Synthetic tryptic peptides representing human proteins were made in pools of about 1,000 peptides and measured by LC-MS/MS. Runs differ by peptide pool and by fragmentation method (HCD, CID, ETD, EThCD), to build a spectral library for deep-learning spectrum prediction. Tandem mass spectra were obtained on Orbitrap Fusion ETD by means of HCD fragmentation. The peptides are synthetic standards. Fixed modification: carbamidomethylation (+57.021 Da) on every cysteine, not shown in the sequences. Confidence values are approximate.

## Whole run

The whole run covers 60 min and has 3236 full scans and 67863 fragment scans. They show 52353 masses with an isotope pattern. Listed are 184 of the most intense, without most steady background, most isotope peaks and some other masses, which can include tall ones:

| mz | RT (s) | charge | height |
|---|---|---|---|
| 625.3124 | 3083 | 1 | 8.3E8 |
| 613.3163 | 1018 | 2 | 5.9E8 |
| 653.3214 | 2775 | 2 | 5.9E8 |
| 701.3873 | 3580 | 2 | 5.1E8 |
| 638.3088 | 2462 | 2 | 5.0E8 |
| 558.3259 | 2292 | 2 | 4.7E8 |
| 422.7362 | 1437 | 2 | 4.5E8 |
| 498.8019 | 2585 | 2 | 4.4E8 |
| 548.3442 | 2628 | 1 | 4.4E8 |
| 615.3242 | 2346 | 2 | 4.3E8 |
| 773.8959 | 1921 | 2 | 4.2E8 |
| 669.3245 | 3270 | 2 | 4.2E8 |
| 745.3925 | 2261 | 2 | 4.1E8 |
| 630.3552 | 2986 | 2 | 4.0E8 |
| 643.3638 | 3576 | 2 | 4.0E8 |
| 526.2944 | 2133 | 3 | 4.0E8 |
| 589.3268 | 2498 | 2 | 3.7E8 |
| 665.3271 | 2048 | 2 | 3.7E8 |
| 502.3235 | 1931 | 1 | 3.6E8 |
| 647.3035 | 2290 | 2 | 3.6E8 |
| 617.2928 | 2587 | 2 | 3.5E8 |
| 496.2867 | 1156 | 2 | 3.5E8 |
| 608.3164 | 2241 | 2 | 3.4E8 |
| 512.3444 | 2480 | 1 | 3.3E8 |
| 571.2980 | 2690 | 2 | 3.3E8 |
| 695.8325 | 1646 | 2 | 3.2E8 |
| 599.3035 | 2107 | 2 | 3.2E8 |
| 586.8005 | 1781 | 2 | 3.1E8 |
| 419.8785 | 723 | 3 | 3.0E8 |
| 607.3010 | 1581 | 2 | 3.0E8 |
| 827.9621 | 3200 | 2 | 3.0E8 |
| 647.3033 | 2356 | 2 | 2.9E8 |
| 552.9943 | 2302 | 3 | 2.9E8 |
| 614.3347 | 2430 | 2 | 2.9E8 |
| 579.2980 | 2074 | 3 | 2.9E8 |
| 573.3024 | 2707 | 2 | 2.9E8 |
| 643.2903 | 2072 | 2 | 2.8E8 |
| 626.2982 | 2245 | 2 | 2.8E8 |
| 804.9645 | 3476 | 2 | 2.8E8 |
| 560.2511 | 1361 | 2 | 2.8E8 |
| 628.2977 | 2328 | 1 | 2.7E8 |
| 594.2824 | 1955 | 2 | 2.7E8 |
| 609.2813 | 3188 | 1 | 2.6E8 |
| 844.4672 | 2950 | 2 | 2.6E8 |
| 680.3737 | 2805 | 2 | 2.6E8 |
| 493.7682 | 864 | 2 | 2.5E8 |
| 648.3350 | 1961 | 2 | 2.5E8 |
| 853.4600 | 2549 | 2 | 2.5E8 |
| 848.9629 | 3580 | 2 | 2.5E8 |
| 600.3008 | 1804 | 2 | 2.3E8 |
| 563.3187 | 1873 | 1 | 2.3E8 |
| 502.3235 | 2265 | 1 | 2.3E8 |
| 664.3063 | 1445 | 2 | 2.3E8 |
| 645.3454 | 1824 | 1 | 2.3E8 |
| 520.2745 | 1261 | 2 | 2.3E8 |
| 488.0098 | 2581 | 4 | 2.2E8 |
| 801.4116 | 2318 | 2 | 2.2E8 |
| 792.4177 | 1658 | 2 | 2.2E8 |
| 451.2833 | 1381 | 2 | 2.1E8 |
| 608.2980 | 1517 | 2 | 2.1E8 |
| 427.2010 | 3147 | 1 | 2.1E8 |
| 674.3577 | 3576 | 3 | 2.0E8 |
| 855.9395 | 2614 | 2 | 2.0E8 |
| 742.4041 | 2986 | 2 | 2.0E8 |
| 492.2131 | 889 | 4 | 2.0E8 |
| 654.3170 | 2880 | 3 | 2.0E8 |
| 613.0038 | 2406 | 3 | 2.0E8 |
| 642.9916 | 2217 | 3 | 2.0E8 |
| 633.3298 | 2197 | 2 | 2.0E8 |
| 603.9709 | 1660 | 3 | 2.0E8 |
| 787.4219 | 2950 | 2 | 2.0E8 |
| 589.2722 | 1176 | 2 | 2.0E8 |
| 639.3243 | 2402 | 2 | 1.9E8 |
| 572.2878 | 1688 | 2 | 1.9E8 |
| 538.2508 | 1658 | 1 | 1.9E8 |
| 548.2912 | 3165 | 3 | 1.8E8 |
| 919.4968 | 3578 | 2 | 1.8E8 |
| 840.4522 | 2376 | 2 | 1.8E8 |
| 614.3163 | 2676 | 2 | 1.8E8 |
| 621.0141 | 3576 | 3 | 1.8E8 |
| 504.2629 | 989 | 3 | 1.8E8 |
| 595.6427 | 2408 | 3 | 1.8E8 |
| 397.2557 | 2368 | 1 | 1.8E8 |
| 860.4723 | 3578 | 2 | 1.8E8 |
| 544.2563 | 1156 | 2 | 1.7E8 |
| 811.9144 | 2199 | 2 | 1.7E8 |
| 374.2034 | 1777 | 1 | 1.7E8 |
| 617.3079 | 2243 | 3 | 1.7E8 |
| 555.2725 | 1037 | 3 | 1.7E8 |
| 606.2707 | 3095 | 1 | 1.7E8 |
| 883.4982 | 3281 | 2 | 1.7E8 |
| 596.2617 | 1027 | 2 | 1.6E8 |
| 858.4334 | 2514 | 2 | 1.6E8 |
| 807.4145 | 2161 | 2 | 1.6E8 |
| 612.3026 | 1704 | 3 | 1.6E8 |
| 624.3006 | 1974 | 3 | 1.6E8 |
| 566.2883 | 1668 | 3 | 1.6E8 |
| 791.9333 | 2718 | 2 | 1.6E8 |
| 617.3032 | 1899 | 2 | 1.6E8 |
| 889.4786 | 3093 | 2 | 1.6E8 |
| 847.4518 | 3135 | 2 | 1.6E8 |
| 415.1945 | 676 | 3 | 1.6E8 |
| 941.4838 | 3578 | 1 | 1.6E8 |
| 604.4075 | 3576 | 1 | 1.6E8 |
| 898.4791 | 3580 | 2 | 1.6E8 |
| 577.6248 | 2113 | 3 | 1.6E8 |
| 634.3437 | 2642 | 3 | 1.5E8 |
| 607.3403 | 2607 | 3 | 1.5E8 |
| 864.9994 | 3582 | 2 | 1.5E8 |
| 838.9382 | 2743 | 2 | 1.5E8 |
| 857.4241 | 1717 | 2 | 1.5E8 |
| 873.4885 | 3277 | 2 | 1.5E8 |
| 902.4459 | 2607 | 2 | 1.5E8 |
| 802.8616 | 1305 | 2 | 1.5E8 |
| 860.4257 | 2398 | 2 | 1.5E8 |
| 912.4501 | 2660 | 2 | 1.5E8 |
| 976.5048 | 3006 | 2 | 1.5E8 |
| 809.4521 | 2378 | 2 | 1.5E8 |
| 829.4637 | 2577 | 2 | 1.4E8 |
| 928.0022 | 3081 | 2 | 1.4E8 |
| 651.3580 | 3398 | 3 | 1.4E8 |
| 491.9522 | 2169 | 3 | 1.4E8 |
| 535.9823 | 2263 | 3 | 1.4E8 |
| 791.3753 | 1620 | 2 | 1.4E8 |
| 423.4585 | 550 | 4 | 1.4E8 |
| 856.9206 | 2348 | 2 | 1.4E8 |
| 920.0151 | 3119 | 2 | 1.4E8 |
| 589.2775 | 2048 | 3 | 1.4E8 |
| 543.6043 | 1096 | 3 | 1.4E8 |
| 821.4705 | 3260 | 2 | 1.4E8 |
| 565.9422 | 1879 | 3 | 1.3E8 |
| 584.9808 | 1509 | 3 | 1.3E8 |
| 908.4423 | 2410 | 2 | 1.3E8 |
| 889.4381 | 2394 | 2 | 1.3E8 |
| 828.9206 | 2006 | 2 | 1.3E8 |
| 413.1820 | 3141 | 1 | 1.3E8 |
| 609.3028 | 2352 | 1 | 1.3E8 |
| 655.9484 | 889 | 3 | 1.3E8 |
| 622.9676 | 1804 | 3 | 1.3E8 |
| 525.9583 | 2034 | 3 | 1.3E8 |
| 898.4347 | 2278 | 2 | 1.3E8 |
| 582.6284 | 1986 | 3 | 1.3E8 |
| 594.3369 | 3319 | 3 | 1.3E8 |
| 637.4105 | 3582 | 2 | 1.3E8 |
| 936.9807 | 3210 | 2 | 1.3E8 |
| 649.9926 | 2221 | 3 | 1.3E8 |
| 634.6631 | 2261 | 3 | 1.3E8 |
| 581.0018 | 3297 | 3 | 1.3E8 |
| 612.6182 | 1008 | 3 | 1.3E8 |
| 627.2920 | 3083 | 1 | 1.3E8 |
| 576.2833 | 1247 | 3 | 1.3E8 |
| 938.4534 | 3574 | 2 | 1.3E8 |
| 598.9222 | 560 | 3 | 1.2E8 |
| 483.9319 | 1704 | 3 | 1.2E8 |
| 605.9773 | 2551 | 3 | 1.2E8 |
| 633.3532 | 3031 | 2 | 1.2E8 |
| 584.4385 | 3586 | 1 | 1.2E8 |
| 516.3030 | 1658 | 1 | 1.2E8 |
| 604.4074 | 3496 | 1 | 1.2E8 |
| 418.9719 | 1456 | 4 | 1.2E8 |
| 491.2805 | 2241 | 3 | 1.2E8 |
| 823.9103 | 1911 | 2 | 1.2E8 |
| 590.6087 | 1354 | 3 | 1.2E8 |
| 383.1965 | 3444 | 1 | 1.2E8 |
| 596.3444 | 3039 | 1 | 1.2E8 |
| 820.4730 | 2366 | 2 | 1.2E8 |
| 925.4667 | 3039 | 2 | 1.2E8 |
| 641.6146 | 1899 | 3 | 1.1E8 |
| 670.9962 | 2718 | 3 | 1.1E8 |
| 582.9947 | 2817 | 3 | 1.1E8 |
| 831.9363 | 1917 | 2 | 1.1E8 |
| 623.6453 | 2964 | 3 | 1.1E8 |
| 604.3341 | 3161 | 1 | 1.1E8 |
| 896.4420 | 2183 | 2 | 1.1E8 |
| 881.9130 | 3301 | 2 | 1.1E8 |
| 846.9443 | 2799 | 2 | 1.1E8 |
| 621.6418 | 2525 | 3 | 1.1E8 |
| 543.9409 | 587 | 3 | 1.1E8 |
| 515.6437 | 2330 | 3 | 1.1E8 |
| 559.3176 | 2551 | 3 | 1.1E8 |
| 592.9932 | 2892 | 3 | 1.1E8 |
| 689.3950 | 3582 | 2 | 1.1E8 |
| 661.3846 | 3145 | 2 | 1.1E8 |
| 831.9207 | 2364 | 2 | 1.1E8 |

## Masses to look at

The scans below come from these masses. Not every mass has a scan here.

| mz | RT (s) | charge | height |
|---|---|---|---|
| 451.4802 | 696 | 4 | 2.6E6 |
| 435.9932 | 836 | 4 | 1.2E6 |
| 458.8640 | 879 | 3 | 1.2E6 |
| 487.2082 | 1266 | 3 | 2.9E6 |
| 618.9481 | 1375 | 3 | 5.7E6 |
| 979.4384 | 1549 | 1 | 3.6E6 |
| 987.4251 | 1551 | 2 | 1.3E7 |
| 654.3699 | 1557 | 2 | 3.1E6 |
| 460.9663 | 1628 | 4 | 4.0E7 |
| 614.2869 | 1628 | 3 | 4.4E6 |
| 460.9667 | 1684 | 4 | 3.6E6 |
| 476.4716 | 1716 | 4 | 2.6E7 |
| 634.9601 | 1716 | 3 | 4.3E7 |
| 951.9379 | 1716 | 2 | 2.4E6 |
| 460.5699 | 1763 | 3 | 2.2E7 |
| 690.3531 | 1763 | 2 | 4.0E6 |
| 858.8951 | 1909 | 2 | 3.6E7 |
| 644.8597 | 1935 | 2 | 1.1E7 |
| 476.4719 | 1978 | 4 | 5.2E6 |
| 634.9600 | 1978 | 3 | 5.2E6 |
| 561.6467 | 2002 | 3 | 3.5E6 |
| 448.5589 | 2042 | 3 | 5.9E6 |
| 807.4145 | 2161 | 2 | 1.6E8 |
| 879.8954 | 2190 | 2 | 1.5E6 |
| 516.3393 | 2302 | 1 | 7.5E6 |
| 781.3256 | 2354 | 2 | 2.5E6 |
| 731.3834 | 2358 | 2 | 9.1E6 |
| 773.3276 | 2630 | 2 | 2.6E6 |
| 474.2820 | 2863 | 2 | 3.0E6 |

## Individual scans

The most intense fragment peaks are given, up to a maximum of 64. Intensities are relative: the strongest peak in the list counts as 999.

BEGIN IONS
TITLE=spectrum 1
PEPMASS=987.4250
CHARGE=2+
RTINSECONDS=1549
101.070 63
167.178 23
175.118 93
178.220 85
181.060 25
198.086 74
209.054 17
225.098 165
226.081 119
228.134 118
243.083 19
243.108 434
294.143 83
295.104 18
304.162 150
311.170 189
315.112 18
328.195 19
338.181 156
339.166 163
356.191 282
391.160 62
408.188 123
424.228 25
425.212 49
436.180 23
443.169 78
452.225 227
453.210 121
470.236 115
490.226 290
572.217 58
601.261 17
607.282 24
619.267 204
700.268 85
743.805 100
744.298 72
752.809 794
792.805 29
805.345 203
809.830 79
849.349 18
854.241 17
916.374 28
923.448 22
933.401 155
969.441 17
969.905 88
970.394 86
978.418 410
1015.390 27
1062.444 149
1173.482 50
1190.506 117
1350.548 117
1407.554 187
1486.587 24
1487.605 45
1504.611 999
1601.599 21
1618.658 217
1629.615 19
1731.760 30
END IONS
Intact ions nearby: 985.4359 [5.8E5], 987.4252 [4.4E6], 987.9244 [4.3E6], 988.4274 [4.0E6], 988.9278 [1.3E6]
Explained peaks: 1504.611 = y12; 752.809 = y12(2+); 243.108 = b2; 978.418 = prec-18(2+); 490.226 = y4; 356.191 = b3; 452.225 = b4-18; 1618.658 = y13; 619.267 = y5; 805.345 = y6; 1407.554 = y11; 225.098 = b2-18; 339.166 = b3-17; 338.181 = b3-18; 933.401 = y7; 304.162 = y2; 1062.444 = y8; 453.210 = b4-17; 226.081 = b2-17; 228.134 = int NI; 1190.506 = y9; 1350.548 = y10; 470.236 = b4; 743.805 = y12-18(2+); 175.118 = y1; 700.268 = int PGCQEQ; 809.830 = y13(2+); 443.169 = int PGCQ; 744.298 = y12-17(2+); 101.070 = a1; 572.217 = int PGCQE; 1173.482 = y9-17; 916.374 = y7-17; 1486.587 = y12-18; 607.282 = b6-17; 328.195 = a3; 315.112 = int PGC; 601.261 = y5-18
Best hit: QNINPGCQEQWEGEER, probability 99%

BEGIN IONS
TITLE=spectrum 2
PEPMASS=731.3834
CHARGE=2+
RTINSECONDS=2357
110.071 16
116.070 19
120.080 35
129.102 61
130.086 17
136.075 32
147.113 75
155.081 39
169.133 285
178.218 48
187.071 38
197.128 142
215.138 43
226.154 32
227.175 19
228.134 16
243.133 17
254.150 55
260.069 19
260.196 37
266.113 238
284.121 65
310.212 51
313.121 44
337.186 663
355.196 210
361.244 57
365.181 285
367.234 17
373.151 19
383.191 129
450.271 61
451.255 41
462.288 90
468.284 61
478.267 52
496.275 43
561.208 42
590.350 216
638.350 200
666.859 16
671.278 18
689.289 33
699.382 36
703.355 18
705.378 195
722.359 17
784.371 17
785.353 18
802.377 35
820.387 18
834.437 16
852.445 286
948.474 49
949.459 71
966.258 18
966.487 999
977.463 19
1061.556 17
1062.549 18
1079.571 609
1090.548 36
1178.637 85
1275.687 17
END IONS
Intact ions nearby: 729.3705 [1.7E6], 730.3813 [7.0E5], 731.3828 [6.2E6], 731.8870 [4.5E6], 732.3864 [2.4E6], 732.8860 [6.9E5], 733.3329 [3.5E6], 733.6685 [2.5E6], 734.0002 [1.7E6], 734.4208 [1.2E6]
Explained peaks: 966.487 = y9; 1079.571 = y10; 852.445 = y8; 169.133 = int PV-28; 365.181 = b4-18; 266.113 = b3-18; 590.350 = y6; 355.196 = a4; 638.350 = y12(2+); 705.378 = y7; 197.128 = int PV; 383.191 = b4; 462.288 = y4; 1178.637 = y11; 147.113 = y1; 949.459 = y9-17; 284.121 = b3; 468.284 = a5; 129.102 = y1-18; 361.244 = y3; 254.150 = int GPV; 478.267 = b5-18; 310.212 = int PVI; 948.474 = y9-18; 496.275 = b5; 215.138 = int TL; 155.081 = int GP; 187.071 = b2; 260.196 = y2; 120.080 = imm(F); 1062.549 = y10-17; 367.234 = int GPVI; 1061.556 = y10-18; 130.086 = y1-17; 1275.687 = y12; 666.859 = y13(2+); 228.134 = int IN; 834.437 = y8-18
Best hit: EGPVINFDGATTLK, probability 99%

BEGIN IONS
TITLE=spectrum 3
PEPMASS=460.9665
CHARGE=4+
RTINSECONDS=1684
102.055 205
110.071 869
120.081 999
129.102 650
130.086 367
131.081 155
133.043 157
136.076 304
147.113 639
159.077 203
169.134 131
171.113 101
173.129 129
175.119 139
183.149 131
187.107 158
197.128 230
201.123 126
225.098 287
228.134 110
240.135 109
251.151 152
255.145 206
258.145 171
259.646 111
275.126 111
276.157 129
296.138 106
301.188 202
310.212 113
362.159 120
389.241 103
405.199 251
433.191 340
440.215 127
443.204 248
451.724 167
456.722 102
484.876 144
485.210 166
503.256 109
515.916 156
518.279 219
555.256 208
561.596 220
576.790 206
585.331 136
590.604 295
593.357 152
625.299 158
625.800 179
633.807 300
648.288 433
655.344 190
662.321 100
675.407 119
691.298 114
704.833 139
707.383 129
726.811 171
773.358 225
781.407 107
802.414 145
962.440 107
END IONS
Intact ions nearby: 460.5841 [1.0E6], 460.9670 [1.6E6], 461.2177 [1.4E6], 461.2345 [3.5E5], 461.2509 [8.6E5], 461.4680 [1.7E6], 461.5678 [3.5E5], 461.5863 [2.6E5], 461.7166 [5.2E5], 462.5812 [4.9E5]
Explained peaks: 120.081 = imm(F); 110.071 = imm(H); 129.102 = y1-18; 147.113 = y1; 648.288 = y10(2+); 130.086 = y1-17; 433.191 = b4; 590.604 = y14(3+); 225.098 = int SH; 405.199 = a4; 443.204 = y14(4+); 773.358 = y12(2+); 561.596 = y13(3+); 518.279 = y4; 555.256 = y8(2+); 102.055 = imm(E); 159.077 = b2; 655.344 = y5; 258.145 = y2-18; 726.811 = b12(2+); 485.210 = b12(3+) M+1; 133.043 = imm(C(cam)); 515.916 = y12(3+); 131.081 = a2; 251.151 = int HI; 802.414 = y6; 484.876 = b12(3+); 704.833 = y11(2+); 276.157 = y2; 440.215 = b8(2+); 362.159 = int SHH; 259.646 = y4(2+); 275.126 = int HH; 962.440 = y7; 296.138 = b3; 389.241 = y3; 456.722 = prec-17(4+); 171.113 = int IG
Best hit: ASHHIGEFCFHEIEK, probability 99%

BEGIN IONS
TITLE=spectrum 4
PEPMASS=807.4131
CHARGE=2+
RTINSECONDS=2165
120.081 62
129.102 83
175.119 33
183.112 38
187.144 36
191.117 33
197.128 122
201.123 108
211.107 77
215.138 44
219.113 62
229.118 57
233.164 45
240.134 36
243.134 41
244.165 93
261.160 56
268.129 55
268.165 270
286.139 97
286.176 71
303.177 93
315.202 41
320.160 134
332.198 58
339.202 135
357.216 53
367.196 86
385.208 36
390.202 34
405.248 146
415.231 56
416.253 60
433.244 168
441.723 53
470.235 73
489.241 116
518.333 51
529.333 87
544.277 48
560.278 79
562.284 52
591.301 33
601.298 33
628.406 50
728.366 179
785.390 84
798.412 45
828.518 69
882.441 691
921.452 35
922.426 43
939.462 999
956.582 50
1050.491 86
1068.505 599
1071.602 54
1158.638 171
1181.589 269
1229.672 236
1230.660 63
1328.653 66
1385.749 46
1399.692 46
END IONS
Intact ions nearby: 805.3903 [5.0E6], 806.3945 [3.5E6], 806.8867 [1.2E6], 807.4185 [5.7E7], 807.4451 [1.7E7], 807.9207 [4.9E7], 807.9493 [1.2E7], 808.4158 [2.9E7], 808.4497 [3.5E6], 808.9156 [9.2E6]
Explained peaks: 939.462 = y10; 882.441 = y9; 1068.505 = y11; 268.165 = b3-18; 1181.589 = y12; 728.366 = y7; 433.244 = b4; 405.248 = a4; 320.160 = int TAF; 197.128 = b2-18; 489.241 = y4; 303.177 = y2; 1050.491 = y11-18; 785.390 = y8; 560.278 = y5; 470.235 = y10(2+); 286.176 = b3; 1328.653 = y13; 120.081 = imm(F); 219.113 = int AF; 332.198 = int AFL; 261.160 = int FL; 415.231 = b4-18; 441.723 = y9(2+); 1399.692 = y14; 233.164 = int FL-28; 798.412 = prec-18(2+); 215.138 = b2; 243.134 = int LE; 240.134 = int PAA; 187.144 = a2; 921.452 = y10-18; 390.202 = int FLE; 191.117 = int AF-28; 591.301 = y12(2+); 175.119 = y1
Best hit: LTAFLEGPGPAAGEQR, probability 90%
Apparently also in the isolation window: EVGVASDQSLVLTAPK [z=2] - 229.118 = b2; 244.165 = y2; 286.139 = b3; 315.202 = y3; 385.208 = b4; 416.253 = y4; 529.333 = y5; 628.406 = y6; 828.518 = y8; 956.582 = y9; 1071.602 = y10; 1158.638 = y11; 1229.672 = y12; 1385.749 = y14

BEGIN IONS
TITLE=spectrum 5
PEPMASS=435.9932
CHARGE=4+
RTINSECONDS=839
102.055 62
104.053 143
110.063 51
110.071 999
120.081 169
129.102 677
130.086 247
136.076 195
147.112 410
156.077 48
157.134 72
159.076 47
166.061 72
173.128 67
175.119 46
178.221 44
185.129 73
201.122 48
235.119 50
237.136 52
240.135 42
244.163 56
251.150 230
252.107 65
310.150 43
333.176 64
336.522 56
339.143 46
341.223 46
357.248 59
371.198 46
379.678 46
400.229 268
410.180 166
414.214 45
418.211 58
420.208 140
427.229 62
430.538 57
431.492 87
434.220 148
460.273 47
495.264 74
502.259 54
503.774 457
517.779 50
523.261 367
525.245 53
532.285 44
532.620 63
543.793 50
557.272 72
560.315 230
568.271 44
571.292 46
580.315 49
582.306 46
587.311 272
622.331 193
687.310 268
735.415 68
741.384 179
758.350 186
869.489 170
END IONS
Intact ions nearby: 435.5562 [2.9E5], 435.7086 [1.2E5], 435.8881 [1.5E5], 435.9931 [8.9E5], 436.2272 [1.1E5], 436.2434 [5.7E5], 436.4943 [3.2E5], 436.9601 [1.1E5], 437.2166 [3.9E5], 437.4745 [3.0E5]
Explained peaks: no ion series assigned
Best hit: none found

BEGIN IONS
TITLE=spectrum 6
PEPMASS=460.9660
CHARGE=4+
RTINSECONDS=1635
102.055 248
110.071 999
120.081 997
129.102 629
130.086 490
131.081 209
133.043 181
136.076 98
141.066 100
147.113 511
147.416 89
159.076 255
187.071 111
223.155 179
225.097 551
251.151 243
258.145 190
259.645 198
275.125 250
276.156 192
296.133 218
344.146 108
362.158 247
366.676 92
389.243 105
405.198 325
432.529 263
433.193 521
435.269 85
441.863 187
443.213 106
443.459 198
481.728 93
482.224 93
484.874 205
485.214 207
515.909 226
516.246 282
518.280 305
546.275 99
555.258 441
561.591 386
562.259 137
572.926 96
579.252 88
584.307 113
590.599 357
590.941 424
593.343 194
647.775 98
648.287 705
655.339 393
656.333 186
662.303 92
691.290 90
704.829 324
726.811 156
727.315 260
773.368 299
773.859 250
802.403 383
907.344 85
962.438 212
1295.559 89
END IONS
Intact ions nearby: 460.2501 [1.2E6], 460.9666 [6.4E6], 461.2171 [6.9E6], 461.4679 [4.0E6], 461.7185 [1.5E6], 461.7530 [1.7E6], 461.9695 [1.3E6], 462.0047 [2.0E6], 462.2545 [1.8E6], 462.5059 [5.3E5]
Same precursor as scan 3. Recurring here: that scan's y7, y8(2+), y10(2+), y11(2+), y12(2+), y12(3+), y13(3+) and y14(3+).
Explained peaks: 110.071 = imm(H); 120.081 = imm(F); 648.287 = y10(2+); 129.102 = y1-18; 225.097 = int SH; 433.193 = b4; 147.113 = y1; 130.086 = y1-17; 555.258 = y8(2+); 590.941 = y14(3+) M+1; 655.339 = y5; 561.591 = y13(3+); 802.403 = y6; 590.599 = y14(3+); 405.198 = a4; 704.829 = y11(2+); 518.280 = y4; 773.368 = y12(2+); 516.246 = y12(3+) M+1; 432.529 = y10(3+); 727.315 = b12(2+) M+1; 159.076 = b2; 773.859 = y12(2+) M+1; 275.125 = int HH; 102.055 = imm(E); 362.158 = int SHH; 251.151 = int HI; 515.909 = y12(3+); 296.133 = b3; 962.438 = y7; 131.081 = a2; 485.214 = b12(3+) M+1; 484.874 = b12(3+); 259.645 = y4(2+); 276.156 = y2; 258.145 = y2-18; 441.863 = b11(3+); 656.333 = y5 M+1; 133.043 = imm(C(cam)); 223.155 = int HI-28; 726.811 = b12(2+); 187.071 = int GE; 344.146 = int SHH-18; 389.243 = y3; 141.066 = b2-18; 546.275 = b5; 482.224 = y7(2+) M+1; 481.728 = y7(2+); 366.676 = b7(2+); 1295.559 = y10
Best hit: ASHHIGEFCFHEIEK, probability 99%

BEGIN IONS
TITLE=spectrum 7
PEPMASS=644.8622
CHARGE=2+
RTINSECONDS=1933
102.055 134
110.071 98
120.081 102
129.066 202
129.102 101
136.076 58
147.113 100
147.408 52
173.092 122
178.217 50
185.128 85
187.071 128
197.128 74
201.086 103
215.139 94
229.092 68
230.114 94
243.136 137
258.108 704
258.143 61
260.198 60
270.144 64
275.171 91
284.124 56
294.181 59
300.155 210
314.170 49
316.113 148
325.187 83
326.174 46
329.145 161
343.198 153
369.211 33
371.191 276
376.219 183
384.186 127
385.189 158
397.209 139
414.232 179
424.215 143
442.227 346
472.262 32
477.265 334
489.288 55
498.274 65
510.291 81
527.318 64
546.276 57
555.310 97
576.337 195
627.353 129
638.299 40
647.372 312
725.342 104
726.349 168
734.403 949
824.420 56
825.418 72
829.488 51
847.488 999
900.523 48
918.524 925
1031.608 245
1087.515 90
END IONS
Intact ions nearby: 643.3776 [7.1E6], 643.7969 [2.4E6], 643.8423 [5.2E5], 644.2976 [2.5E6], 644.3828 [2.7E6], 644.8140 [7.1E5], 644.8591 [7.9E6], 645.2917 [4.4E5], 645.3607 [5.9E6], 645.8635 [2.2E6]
Explained peaks: 847.488 = y8; 734.403 = y7; 918.524 = y9; 258.108 = int EQ; 442.227 = b4; 477.265 = y4; 647.372 = y6; 371.191 = b3; 576.337 = y5; 376.219 = y3; 414.232 = a4; 329.145 = int EQA; 343.198 = a3; 424.215 = b4-18; 243.136 = b2; 102.055 = imm(E); 129.102 = y1-18; 147.113 = y1; 555.310 = b5; 215.139 = a2; 230.114 = int TQ; 275.171 = y2; 185.128 = int AL; 527.318 = a5; 258.143 = y2-17; 900.523 = y9-18
Best hit: LEQALSAVTTQK, probability 99%

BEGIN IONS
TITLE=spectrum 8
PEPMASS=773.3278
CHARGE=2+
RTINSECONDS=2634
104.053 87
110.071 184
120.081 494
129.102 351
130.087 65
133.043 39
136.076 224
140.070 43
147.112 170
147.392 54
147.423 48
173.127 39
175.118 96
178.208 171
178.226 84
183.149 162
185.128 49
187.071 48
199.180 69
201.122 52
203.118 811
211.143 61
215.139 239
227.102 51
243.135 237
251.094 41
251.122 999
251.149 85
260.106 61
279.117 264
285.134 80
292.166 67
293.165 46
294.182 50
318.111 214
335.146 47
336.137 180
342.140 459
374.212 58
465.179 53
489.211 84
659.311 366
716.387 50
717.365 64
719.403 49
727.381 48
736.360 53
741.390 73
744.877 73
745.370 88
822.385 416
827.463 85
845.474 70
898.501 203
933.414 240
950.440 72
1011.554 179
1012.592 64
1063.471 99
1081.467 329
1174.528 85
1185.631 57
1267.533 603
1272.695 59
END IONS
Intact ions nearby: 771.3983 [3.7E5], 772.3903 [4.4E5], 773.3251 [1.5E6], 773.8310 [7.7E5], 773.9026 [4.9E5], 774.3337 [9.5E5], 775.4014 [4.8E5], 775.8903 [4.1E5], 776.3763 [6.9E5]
Explained peaks: 251.122 = a2; 1267.533 = y11; 120.081 = imm(F); 342.140 = y3; 822.385 = y7; 659.311 = y6; 1081.467 = y9; 279.117 = b2; 933.414 = y8-17; 136.076 = imm(Y); 318.111 = int MGE; 110.071 = imm(H); 336.137 = b3; 1063.471 = y9-18; 104.053 = imm(M); 489.211 = y4; 285.134 = int FH; 950.440 = y8; 260.106 = int MQ; 465.179 = b4; 187.071 = y2-18
Best hit: FMGEMQYGLFHGE, probability 99%

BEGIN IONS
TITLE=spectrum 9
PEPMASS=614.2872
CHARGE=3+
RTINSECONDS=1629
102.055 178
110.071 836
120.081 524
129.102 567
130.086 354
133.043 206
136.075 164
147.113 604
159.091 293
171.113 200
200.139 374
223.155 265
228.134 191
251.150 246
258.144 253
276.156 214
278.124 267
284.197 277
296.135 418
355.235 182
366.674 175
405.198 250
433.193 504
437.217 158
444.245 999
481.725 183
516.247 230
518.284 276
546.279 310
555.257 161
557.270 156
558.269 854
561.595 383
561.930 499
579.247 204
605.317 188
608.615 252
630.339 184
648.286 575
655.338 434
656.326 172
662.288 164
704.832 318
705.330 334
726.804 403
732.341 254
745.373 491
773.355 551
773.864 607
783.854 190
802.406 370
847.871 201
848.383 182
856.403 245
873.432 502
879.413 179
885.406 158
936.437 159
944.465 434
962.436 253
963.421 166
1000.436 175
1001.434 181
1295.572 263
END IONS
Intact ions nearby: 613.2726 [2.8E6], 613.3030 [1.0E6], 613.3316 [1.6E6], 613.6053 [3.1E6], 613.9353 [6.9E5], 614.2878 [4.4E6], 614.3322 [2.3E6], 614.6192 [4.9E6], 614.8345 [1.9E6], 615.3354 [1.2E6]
Same neutral mass as scan 3, at another charge. Recurring here: that scan's y5, y6, y7, y8(2+), y10(2+), y11(2+), y12(2+) and y13(3+).
Explained peaks: 110.071 = imm(H); 773.864 = y12(2+) M+1; 147.113 = y1; 648.286 = y10(2+); 129.102 = y1-18; 773.355 = y12(2+); 120.081 = imm(F); 433.193 = b4; 561.930 = y13(3+) M+1; 655.338 = y5; 296.135 = b3; 726.804 = b12(2+); 561.595 = y13(3+); 802.406 = y6; 130.086 = y1-17; 705.330 = y11(2+) M+1; 704.832 = y11(2+); 546.279 = b5; 518.284 = y4; 278.124 = b3-18; 223.155 = int HI-28; 1295.572 = y10; 732.341 = b7; 962.436 = y7; 258.144 = y2-18; 608.615 = prec-17(3+); 405.198 = a4; 251.150 = int HI; 276.156 = y2; 133.043 = imm(C(cam)); 847.871 = b14(2+); 171.113 = int IG; 481.725 = y7(2+); 848.383 = b14(2+) M+1; 879.413 = b8; 102.055 = imm(E); 366.674 = b7(2+); 662.288 = b11(2+); 555.257 = y8(2+); 885.406 = y14(2+); 437.217 = int HIGE
Best hit: ASHHIGEFCFHEIEK, probability 99%

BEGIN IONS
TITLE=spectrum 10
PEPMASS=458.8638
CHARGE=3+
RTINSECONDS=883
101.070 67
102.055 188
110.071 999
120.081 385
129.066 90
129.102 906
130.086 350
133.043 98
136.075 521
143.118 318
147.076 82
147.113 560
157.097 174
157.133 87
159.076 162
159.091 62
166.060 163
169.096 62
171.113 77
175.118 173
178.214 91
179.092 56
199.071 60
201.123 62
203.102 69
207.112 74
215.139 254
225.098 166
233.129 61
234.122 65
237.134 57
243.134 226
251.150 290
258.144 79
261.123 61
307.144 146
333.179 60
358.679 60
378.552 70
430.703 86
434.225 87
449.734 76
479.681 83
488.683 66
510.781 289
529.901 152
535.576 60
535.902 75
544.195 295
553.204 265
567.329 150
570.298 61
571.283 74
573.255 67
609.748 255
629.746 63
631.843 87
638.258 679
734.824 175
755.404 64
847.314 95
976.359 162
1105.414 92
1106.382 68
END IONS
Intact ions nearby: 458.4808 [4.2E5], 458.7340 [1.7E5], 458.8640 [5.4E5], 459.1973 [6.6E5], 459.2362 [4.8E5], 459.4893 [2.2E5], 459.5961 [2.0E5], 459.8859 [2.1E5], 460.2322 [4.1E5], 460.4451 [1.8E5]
Explained peaks: 110.071 = imm(H); 129.102 = a2; 638.258 = y10(2+); 147.113 = y1; 130.086 = y1-17; 143.118 = int GL-28; 544.195 = y8-18(2+); 553.204 = y8(2+); 609.748 = y9(2+); 215.139 = int LE-28; 243.134 = int LE; 102.055 = imm(E); 157.097 = b2; 976.359 = y7; 307.144 = y2; 133.043 = imm(C(cam)); 847.314 = y6; 479.681 = y7-18(2+); 171.113 = int GL; 488.683 = y7(2+); 629.746 = y10-17(2+)
Best hit: VGLEECNHECK, probability 99%

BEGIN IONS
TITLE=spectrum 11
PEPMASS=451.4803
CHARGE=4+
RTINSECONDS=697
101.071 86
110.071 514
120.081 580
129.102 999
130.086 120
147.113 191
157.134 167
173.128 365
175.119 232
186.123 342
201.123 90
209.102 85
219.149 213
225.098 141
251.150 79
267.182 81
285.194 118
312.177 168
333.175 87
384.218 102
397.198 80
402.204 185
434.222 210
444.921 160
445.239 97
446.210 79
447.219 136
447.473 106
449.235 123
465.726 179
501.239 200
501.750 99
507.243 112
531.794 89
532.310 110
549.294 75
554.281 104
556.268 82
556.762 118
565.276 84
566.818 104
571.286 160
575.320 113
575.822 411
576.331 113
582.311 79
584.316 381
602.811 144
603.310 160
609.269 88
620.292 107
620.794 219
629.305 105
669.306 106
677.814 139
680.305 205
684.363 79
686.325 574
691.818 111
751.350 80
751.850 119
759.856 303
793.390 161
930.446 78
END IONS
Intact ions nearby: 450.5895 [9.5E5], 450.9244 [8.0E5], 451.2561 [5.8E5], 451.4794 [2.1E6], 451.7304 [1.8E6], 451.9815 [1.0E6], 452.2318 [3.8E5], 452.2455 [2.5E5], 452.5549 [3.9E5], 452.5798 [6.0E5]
Explained peaks: 120.081 = imm(F); 686.325 = y11(2+); 110.071 = imm(H); 186.123 = b2; 759.856 = y12(2+); 175.119 = y1; 620.794 = y10-17(2+); 680.305 = y5; 501.239 = y8(2+); 465.726 = y7(2+); 312.177 = y2; 793.390 = y6; 447.219 = prec-17(4+); 449.235 = y3; 751.850 = y12-17(2+) M+1; 285.194 = b3; 556.762 = y9-17(2+); 447.473 = prec-17(4+) M+1; 629.305 = y10(2+); 609.269 = y4; 101.071 = imm(Q); 209.102 = int AH; 565.276 = y9(2+); 267.182 = b3-18; 751.350 = y12-17(2+); 397.198 = y6(2+); 251.150 = int HL; 930.446 = y7
Best hit: GKVFNQQAHLACHHR, probability 99%

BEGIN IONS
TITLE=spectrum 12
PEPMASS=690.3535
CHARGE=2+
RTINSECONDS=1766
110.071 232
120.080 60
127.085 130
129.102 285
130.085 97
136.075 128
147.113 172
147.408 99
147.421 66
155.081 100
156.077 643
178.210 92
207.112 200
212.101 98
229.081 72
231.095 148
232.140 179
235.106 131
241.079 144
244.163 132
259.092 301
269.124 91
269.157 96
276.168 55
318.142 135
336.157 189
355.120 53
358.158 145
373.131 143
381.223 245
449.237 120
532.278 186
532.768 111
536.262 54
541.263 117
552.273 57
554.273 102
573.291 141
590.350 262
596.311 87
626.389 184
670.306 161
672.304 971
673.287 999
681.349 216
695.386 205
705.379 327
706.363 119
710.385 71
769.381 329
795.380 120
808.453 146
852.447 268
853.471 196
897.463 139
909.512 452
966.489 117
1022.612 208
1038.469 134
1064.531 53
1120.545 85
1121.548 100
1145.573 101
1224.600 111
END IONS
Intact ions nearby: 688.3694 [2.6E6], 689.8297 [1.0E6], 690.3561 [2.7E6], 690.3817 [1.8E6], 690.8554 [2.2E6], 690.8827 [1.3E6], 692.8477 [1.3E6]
Explained peaks: 156.077 = y1; 769.381 = y7; 110.071 = imm(H); 681.349 = prec-18(2+); 207.112 = a2; 336.157 = b3; 670.306 = y6; 573.291 = y10(2+); 897.463 = y8; 318.142 = b3-18; 235.106 = b2; 136.075 = imm(Y); 449.237 = y8(2+); 541.263 = y5; 1224.600 = b11; 1145.573 = y10; 269.157 = y2; 710.385 = b6; 120.080 = imm(F)
Best hit: AYTFKVEASNLH, probability 99%

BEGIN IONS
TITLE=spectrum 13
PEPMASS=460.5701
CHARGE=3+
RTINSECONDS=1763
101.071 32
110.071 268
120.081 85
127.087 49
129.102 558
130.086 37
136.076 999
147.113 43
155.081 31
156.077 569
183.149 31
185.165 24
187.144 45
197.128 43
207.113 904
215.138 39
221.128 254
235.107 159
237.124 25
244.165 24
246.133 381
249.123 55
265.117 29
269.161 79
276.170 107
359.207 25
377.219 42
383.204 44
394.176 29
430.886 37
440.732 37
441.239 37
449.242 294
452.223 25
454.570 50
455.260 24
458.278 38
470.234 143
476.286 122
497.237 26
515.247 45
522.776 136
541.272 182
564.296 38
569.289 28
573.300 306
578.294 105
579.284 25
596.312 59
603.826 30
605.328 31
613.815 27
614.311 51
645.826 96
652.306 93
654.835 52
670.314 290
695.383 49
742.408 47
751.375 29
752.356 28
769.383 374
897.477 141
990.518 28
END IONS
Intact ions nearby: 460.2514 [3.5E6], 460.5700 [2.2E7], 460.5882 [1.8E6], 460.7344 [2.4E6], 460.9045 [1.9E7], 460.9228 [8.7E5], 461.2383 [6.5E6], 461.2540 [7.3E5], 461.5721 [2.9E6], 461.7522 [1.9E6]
Same neutral mass as scan 12, in a different charge state and at about the same time. Shared peaks include scan 12's y1, y2, y5, y6, y7, y8, y8(2+) and y10(2+).
Explained peaks: 136.076 = imm(Y); 207.113 = a2; 156.077 = y1; 769.383 = y7; 573.300 = y10(2+); 449.242 = y8(2+); 670.314 = y6; 110.071 = imm(H); 221.128 = int TF-28; 541.272 = y5; 235.107 = b2; 470.234 = y4; 897.477 = y8; 522.776 = y9(2+); 476.286 = int TFKV; 276.170 = int FK; 645.826 = y11-18(2+); 652.306 = y6-18; 120.081 = imm(F); 269.161 = y2; 249.123 = int TF; 654.835 = y11(2+); 454.570 = prec-18(3+); 383.204 = y3; 377.219 = int TFK; 564.296 = y10-18(2+); 440.732 = y8-17(2+); 441.239 = y8-17(2+) M+1; 751.375 = y7-18; 265.117 = int YT; 752.356 = y7-17; 359.207 = int TFK-18; 452.223 = y4-18; 237.124 = int YT-28
Best hit: AYTFKVEASNLH, probability 99%

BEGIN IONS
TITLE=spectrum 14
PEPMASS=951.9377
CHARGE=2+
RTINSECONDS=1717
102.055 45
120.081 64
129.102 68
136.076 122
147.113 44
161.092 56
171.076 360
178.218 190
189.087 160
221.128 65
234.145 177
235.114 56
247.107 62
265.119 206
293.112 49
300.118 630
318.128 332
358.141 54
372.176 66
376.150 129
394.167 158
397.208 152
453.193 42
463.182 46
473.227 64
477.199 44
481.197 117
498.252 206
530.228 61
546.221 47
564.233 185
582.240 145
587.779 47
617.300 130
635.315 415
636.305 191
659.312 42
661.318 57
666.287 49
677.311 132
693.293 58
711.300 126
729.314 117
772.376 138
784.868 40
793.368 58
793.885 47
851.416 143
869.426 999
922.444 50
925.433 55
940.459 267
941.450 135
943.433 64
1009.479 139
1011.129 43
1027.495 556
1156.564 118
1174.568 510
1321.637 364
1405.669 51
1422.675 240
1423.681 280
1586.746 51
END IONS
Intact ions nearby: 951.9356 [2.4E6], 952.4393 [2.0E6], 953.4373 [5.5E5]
Explained peaks: 869.426 = y7; 300.118 = b3-18; 1027.495 = y9; 1174.568 = y10; 635.315 = y5; 1321.637 = y11; 171.076 = b2-18; 318.128 = b3; 1423.681 = y12 M+1; 940.459 = y8; 1422.675 = y12; 498.252 = y4; 265.119 = int YT; 564.233 = b5-18; 234.145 = y2; 189.087 = b2; 394.167 = int TEY; 397.208 = y3; 582.240 = b5; 851.416 = y7-18; 1009.479 = y9-18; 772.376 = y6; 941.450 = y8 M+1; 617.300 = y5-18; 376.150 = int TEY-18; 711.300 = b6-18; 136.076 = imm(Y); 1156.564 = y10-18; 729.314 = b6; 481.197 = b4; 129.102 = y1-18; 372.176 = int PHH; 120.081 = imm(F); 943.433 = prec-17(2+); 473.227 = int PHHT; 247.107 = int YT-18; 793.368 = y13(2+); 661.318 = y11(2+); 235.114 = int PH; 161.092 = a2; 922.444 = y8-18; 293.112 = int EY; 587.779 = y10(2+); 463.182 = b4-18; 102.055 = imm(E); 147.113 = y1; 453.193 = a4; 784.868 = y13-17(2+)
Best hit: STEYTFFSAPHHTYSK, probability 99%

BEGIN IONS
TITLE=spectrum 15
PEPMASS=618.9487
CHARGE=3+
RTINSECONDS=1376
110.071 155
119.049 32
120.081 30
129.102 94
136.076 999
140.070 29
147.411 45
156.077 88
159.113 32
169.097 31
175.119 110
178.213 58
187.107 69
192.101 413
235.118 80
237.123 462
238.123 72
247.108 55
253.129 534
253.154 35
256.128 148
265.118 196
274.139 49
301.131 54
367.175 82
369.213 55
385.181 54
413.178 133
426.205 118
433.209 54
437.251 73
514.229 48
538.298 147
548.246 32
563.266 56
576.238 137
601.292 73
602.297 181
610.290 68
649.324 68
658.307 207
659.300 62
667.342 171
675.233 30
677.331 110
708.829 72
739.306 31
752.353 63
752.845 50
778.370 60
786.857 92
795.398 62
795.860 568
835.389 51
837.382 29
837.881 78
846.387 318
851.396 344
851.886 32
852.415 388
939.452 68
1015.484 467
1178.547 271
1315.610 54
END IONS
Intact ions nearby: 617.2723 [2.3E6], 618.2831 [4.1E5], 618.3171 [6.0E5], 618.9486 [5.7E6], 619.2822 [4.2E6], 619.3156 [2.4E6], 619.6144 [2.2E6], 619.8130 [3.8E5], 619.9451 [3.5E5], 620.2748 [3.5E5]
Explained peaks: 136.076 = imm(Y); 795.860 = y13(2+); 1015.484 = y8; 237.123 = a2; 852.415 = y7; 846.387 = y14(2+); 1178.547 = y9; 658.307 = y10(2+); 265.118 = b2; 667.342 = y5; 110.071 = imm(H); 538.298 = y4; 413.178 = int SSTH; 175.119 = y1; 786.857 = y13-18(2+); 837.881 = y14-17(2+); 437.251 = y3; 708.829 = y11(2+); 238.123 = a2 M+1; 649.324 = y5-18; 752.353 = y12(2+); 795.398 = y6; 778.370 = y6-17; 247.108 = b2-18; 1315.610 = y10; 301.131 = int HY; 835.389 = y7-17; 752.845 = y12(2+) M+1; 837.382 = y14-18(2+)
Best hit: YTSSTHYYGQETYVR, probability 99%

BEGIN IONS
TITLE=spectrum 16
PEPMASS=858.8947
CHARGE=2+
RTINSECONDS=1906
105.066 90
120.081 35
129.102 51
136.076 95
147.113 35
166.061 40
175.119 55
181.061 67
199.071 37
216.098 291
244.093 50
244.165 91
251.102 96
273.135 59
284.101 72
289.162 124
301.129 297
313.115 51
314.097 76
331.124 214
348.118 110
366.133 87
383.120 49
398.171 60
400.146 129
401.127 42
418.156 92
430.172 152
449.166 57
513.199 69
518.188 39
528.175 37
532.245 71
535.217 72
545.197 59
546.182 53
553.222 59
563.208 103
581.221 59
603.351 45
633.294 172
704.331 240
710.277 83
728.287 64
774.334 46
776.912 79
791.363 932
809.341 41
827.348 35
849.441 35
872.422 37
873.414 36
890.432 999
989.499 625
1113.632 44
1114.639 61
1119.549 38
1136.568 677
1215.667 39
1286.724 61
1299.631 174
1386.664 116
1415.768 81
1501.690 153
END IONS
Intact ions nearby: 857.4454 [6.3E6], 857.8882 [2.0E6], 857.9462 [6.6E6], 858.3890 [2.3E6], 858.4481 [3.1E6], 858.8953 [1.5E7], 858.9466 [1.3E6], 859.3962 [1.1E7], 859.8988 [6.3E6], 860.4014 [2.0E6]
Explained peaks: 890.432 = y8; 791.363 = y7; 1136.568 = y10; 989.499 = y9; 216.098 = b2; 704.331 = y6; 331.124 = b3; 633.294 = y5; 1501.690 = y13; 400.146 = b4-18; 289.162 = y2; 1386.664 = y12; 348.118 = int DSY-18; 563.208 = b5-18; 251.102 = int SY; 136.076 = imm(Y); 418.156 = b4; 366.133 = int DSY; 710.277 = b6-18; 314.097 = b3-17; 532.245 = y4; 513.199 = int DSYF; 728.287 = b6; 398.171 = int SYF; 553.222 = a5; 581.221 = b5; 175.119 = y1; 313.115 = b3-18; 244.093 = int QD; 774.334 = y7-17; 401.127 = b4-17; 809.341 = b7-18; 1119.549 = y10-17; 872.422 = y8-18; 199.071 = b2-17; 873.414 = y8-18 M+1; 827.348 = b7; 120.081 = imm(F)
Best hit: SQDSYFVVSATNENR, probability 99%

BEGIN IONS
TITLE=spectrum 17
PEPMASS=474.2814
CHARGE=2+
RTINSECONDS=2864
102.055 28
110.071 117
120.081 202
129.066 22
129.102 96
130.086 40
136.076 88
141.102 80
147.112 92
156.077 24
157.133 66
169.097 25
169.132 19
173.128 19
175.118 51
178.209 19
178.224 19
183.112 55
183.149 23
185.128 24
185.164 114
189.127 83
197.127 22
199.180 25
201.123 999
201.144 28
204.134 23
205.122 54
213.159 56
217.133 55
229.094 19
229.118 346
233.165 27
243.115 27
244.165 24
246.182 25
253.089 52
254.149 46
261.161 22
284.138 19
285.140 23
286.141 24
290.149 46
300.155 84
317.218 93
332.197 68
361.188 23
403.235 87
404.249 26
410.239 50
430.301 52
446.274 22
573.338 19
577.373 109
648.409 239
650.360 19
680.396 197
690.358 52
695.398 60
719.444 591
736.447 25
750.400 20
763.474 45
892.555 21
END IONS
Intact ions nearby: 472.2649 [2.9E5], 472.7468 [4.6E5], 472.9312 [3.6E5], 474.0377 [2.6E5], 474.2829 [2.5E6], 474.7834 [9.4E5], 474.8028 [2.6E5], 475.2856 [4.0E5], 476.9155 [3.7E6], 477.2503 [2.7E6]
Explained peaks: 201.123 = a2; 719.444 = y7; 229.118 = b2; 648.409 = y6; 120.081 = imm(F); 577.373 = y5; 129.102 = y1-18; 317.218 = y3; 147.112 = y1; 403.235 = int LAAF; 300.155 = b3; 332.197 = int AFL; 157.133 = int LA-28; 430.301 = y4; 290.149 = int AAF; 130.086 = y1-17; 233.165 = int FL-28; 246.182 = y2; 185.128 = int LA; 261.161 = int FL
Best hit: DLAAFLAVK, probability 99%

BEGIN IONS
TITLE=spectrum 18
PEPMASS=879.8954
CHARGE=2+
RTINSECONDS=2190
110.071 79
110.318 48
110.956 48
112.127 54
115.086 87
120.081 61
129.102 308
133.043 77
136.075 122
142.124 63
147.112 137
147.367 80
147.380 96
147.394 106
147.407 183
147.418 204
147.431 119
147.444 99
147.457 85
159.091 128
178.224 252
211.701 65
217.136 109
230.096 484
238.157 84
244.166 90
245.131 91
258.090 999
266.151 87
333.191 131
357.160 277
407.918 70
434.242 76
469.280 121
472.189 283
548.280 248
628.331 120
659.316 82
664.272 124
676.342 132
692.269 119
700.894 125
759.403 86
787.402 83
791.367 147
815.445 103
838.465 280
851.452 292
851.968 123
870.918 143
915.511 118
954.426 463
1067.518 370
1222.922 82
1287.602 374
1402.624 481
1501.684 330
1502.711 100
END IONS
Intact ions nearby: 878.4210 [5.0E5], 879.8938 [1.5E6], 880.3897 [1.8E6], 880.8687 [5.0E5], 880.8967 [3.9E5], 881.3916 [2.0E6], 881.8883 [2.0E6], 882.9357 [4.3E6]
Explained peaks: 258.090 = b2; 230.096 = a2; 1402.624 = y11; 954.426 = y7; 1287.602 = y10; 1067.518 = y8; 1501.684 = y12; 129.102 = y1-18; 472.189 = b4; 357.160 = b3; 548.280 = y4; 791.367 = y6; 147.112 = y1; 676.342 = y5; 333.191 = y2; 159.091 = imm(W); 664.272 = a6; 136.075 = imm(Y); 692.269 = b6; 1502.711 = y12 M+1; 659.316 = y5-17; 133.043 = imm(C(cam)); 434.242 = y3
Best hit: PCVDGYIYDQNTWK, probability 99%

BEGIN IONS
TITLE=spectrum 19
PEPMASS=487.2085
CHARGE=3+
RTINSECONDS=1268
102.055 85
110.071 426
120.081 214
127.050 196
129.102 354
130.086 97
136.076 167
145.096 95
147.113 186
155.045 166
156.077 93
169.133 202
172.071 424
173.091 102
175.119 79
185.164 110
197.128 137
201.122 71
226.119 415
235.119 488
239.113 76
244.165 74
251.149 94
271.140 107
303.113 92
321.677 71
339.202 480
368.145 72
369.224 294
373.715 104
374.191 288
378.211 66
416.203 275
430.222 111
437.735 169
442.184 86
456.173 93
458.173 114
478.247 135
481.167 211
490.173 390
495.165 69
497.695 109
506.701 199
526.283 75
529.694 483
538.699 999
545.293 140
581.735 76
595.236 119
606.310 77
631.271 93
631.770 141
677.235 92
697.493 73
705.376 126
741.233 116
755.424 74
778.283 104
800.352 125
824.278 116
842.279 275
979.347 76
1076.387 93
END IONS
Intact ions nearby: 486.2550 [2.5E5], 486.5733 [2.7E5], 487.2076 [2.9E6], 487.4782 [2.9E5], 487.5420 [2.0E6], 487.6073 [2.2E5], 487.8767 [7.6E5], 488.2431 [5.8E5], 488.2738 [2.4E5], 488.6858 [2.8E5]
Explained peaks: 538.699 = y8(2+); 529.694 = y8-18(2+); 110.071 = imm(H); 172.071 = b2; 490.173 = y7(2+); 842.279 = y6; 481.167 = y7-18(2+); 506.701 = y8-64(2+); 136.076 = imm(Y); 155.045 = b2-17; 595.236 = y9(2+); 741.233 = y5; 824.278 = y6-18; 458.173 = y7-64(2+); 271.140 = b3; 778.283 = y6-64; 1076.387 = y8; 303.113 = y2; 677.235 = y5-64; 102.055 = y1-64; 979.347 = y7; 239.113 = y2-64
Best hit: GNVIPHTYCDHM[+15.9949], probability 98%

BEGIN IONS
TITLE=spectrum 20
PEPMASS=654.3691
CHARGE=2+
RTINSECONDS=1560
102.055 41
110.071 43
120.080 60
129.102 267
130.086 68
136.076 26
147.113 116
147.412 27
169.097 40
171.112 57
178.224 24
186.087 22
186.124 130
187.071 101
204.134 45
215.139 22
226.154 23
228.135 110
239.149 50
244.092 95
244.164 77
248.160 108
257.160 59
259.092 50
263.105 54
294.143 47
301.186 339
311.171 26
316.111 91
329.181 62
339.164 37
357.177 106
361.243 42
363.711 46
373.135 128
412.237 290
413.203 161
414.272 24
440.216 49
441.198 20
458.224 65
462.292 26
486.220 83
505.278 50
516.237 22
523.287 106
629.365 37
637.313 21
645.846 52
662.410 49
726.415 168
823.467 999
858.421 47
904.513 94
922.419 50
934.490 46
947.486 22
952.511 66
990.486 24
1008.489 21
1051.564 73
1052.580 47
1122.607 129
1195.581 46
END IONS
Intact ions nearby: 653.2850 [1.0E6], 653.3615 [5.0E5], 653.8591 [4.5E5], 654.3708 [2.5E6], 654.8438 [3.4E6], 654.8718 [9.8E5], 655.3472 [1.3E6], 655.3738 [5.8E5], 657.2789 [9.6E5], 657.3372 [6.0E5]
Explained peaks: 129.102 = y1-18; 186.124 = b2; 1122.607 = y10; 147.113 = y1; 248.160 = y2; 904.513 = y8; 1051.564 = y9; 130.086 = y1-17; 329.181 = int QSL; 120.080 = imm(F); 257.160 = b3; 645.846 = prec-17(2+); 239.149 = b3-18; 662.410 = y6; 1052.580 = y9 M+1; 361.243 = y3; 169.097 = b2-17; 311.171 = int QSL-18; 462.292 = y4; 947.486 = b9
Best hit: GKAFNQSLTLTK, probability 99%

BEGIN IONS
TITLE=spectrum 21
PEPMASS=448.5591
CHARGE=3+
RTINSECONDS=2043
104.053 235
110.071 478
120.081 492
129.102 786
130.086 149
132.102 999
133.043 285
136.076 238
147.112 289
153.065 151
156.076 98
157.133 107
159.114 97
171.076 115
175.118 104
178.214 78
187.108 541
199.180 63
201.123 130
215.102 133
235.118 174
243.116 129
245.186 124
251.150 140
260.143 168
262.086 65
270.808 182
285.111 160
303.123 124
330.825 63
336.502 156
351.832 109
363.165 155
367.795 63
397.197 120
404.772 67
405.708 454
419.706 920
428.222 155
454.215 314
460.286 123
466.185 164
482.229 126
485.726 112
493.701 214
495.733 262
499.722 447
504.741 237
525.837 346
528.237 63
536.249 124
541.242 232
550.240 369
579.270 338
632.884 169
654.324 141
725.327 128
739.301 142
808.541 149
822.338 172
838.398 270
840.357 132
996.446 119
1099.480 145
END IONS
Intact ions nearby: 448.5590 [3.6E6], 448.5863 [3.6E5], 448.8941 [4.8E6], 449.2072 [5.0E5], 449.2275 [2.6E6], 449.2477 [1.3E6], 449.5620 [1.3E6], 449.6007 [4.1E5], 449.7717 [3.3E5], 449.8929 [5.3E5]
Explained peaks: 132.102 = y1; 419.706 = b7(2+); 110.071 = imm(H); 499.722 = b8(2+); 550.240 = b9(2+); 579.270 = int PHCAI; 133.043 = imm(C(cam)); 838.398 = b7; 104.053 = imm(M); 541.242 = b9-18(2+); 260.143 = b2; 466.185 = int PHCA; 363.165 = b6(2+); 1099.480 = b9; 739.301 = int PHCAIC; 243.116 = b2-17; 725.327 = b6; 245.186 = y2
Best hit: MKPHCAICTLL, probability 98%

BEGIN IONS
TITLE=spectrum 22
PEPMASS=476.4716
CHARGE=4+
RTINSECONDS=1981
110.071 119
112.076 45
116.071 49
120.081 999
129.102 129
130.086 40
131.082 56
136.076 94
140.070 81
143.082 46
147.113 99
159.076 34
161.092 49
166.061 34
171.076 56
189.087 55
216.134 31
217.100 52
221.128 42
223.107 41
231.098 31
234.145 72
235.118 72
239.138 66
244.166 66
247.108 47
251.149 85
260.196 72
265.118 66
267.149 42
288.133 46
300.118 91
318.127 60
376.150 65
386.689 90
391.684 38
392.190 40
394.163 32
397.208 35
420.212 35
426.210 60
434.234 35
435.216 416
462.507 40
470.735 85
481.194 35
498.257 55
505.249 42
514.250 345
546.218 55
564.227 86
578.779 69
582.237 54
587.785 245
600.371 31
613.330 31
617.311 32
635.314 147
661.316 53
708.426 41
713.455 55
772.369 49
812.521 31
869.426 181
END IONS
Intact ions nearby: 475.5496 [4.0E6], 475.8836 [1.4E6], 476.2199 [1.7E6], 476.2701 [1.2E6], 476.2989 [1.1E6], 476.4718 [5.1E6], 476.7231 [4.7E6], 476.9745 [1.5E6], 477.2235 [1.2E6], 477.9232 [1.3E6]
The same neutral mass as scan 14, in a different charge state, but 4 min later. Recurring here: that scan's y2, y3, y4, y5, y6, y7, y10(2+) and y11(2+).
Explained peaks: 120.081 = imm(F); 435.216 = y7(2+); 514.250 = y9(2+); 587.785 = y10(2+); 869.426 = y7; 635.314 = y5; 129.102 = y1-18; 110.071 = imm(H); 147.113 = y1; 136.076 = imm(Y); 300.118 = b3-18; 386.689 = y6(2+); 564.227 = b5-18; 470.735 = y8(2+); 235.118 = int PH; 234.145 = y2; 578.779 = y10-18(2+); 265.118 = int YT; 376.150 = int TEY-18; 318.127 = b3; 426.210 = y7-18(2+); 131.082 = int SA-28; 171.076 = b2-18; 189.087 = b2; 498.257 = y4; 582.237 = b5; 661.316 = y11(2+); 161.092 = a2; 772.369 = y6; 247.108 = int YT-18; 505.249 = y9-18(2+); 392.190 = y10(3+); 130.086 = y1-17; 397.208 = y3; 481.194 = b4; 159.076 = int SA; 394.163 = int TEY; 617.311 = y5-18; 231.098 = int TE; 216.134 = y2-18
Best hit: STEYTFFSAPHHTYSK, probability 99%

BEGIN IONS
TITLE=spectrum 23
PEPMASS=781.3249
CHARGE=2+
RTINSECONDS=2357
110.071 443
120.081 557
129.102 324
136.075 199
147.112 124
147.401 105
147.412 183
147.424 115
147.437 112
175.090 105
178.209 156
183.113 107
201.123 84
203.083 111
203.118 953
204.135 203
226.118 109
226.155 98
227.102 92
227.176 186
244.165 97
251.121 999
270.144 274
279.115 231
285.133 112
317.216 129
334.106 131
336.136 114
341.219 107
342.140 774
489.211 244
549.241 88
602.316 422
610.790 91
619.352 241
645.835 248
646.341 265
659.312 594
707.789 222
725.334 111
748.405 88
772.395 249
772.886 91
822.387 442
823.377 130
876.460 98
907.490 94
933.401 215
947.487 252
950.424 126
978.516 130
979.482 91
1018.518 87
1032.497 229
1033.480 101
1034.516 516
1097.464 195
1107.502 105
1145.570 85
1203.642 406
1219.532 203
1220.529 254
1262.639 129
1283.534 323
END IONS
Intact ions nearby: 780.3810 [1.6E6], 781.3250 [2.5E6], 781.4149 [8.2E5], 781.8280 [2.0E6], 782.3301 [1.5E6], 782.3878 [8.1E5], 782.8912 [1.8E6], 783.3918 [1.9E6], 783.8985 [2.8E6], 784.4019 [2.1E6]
Compared with scan 8, the neutral mass is about 15.99 Da heavier. Recurring here: that scan's b2, b3, y3, y4, y6, y7 and y8. Moved by the same mass: scan 8's y9 to 1097.464, y11 to 1283.534.
Explained peaks: 251.121 = a2; 342.140 = y3; 659.312 = y6; 120.081 = imm(F); 110.071 = imm(H); 822.387 = y7; 1283.534 = y11; 1220.529 = b10; 489.211 = y4; 279.115 = b2; 707.789 = b12(2+); 933.401 = y8-17; 1219.532 = y11-64; 136.075 = imm(Y); 1097.464 = y9; 334.106 = int GEM[+15.9949]; 823.377 = y7 M+1; 950.424 = y8; 336.136 = b3; 285.133 = int FH; 1033.480 = y9-64; 549.241 = y9(2+)
Best hit: FMGEM[+15.9949]QYGLFHGE, probability 99%

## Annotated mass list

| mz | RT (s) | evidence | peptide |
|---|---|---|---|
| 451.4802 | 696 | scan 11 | GKVFNQQAHLACHHR |
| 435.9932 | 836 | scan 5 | unassigned |
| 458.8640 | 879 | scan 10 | VGLEECNHECK |
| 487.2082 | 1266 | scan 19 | GNVIPHTYCDHM[+15.9949] |
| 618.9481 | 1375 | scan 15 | YTSSTHYYGQETYVR |
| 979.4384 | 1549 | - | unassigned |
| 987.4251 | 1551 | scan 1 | QNINPGCQEQWEGEER |
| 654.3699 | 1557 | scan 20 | GKAFNQSLTLTK |
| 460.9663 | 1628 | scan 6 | ASHHIGEFCFHEIEK |
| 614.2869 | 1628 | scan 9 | ASHHIGEFCFHEIEK |
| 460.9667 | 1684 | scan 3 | ASHHIGEFCFHEIEK |
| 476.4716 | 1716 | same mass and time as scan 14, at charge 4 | STEYTFFSAPHHTYSK |
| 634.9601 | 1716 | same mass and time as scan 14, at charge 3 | STEYTFFSAPHHTYSK |
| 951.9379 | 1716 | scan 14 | STEYTFFSAPHHTYSK |
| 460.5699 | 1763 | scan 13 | AYTFKVEASNLH |
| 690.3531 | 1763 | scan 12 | AYTFKVEASNLH |
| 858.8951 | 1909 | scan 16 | SQDSYFVVSATNENR |
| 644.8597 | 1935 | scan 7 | LEQALSAVTTQK |
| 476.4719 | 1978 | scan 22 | STEYTFFSAPHHTYSK |
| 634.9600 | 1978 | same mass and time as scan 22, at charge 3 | STEYTFFSAPHHTYSK |
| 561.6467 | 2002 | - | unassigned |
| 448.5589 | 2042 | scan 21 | MKPHCAICTLL |
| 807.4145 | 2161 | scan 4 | LTAFLEGPGPAAGEQR |
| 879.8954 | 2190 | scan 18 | PCVDGYIYDQNTWK |
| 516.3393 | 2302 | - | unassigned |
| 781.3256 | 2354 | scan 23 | FMGEM[+15.9949]QYGLFHGE |
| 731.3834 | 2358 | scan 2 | EGPVINFDGATTLK |
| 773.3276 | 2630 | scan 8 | FMGEMQYGLFHGE |
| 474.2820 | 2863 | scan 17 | DLAAFLAVK |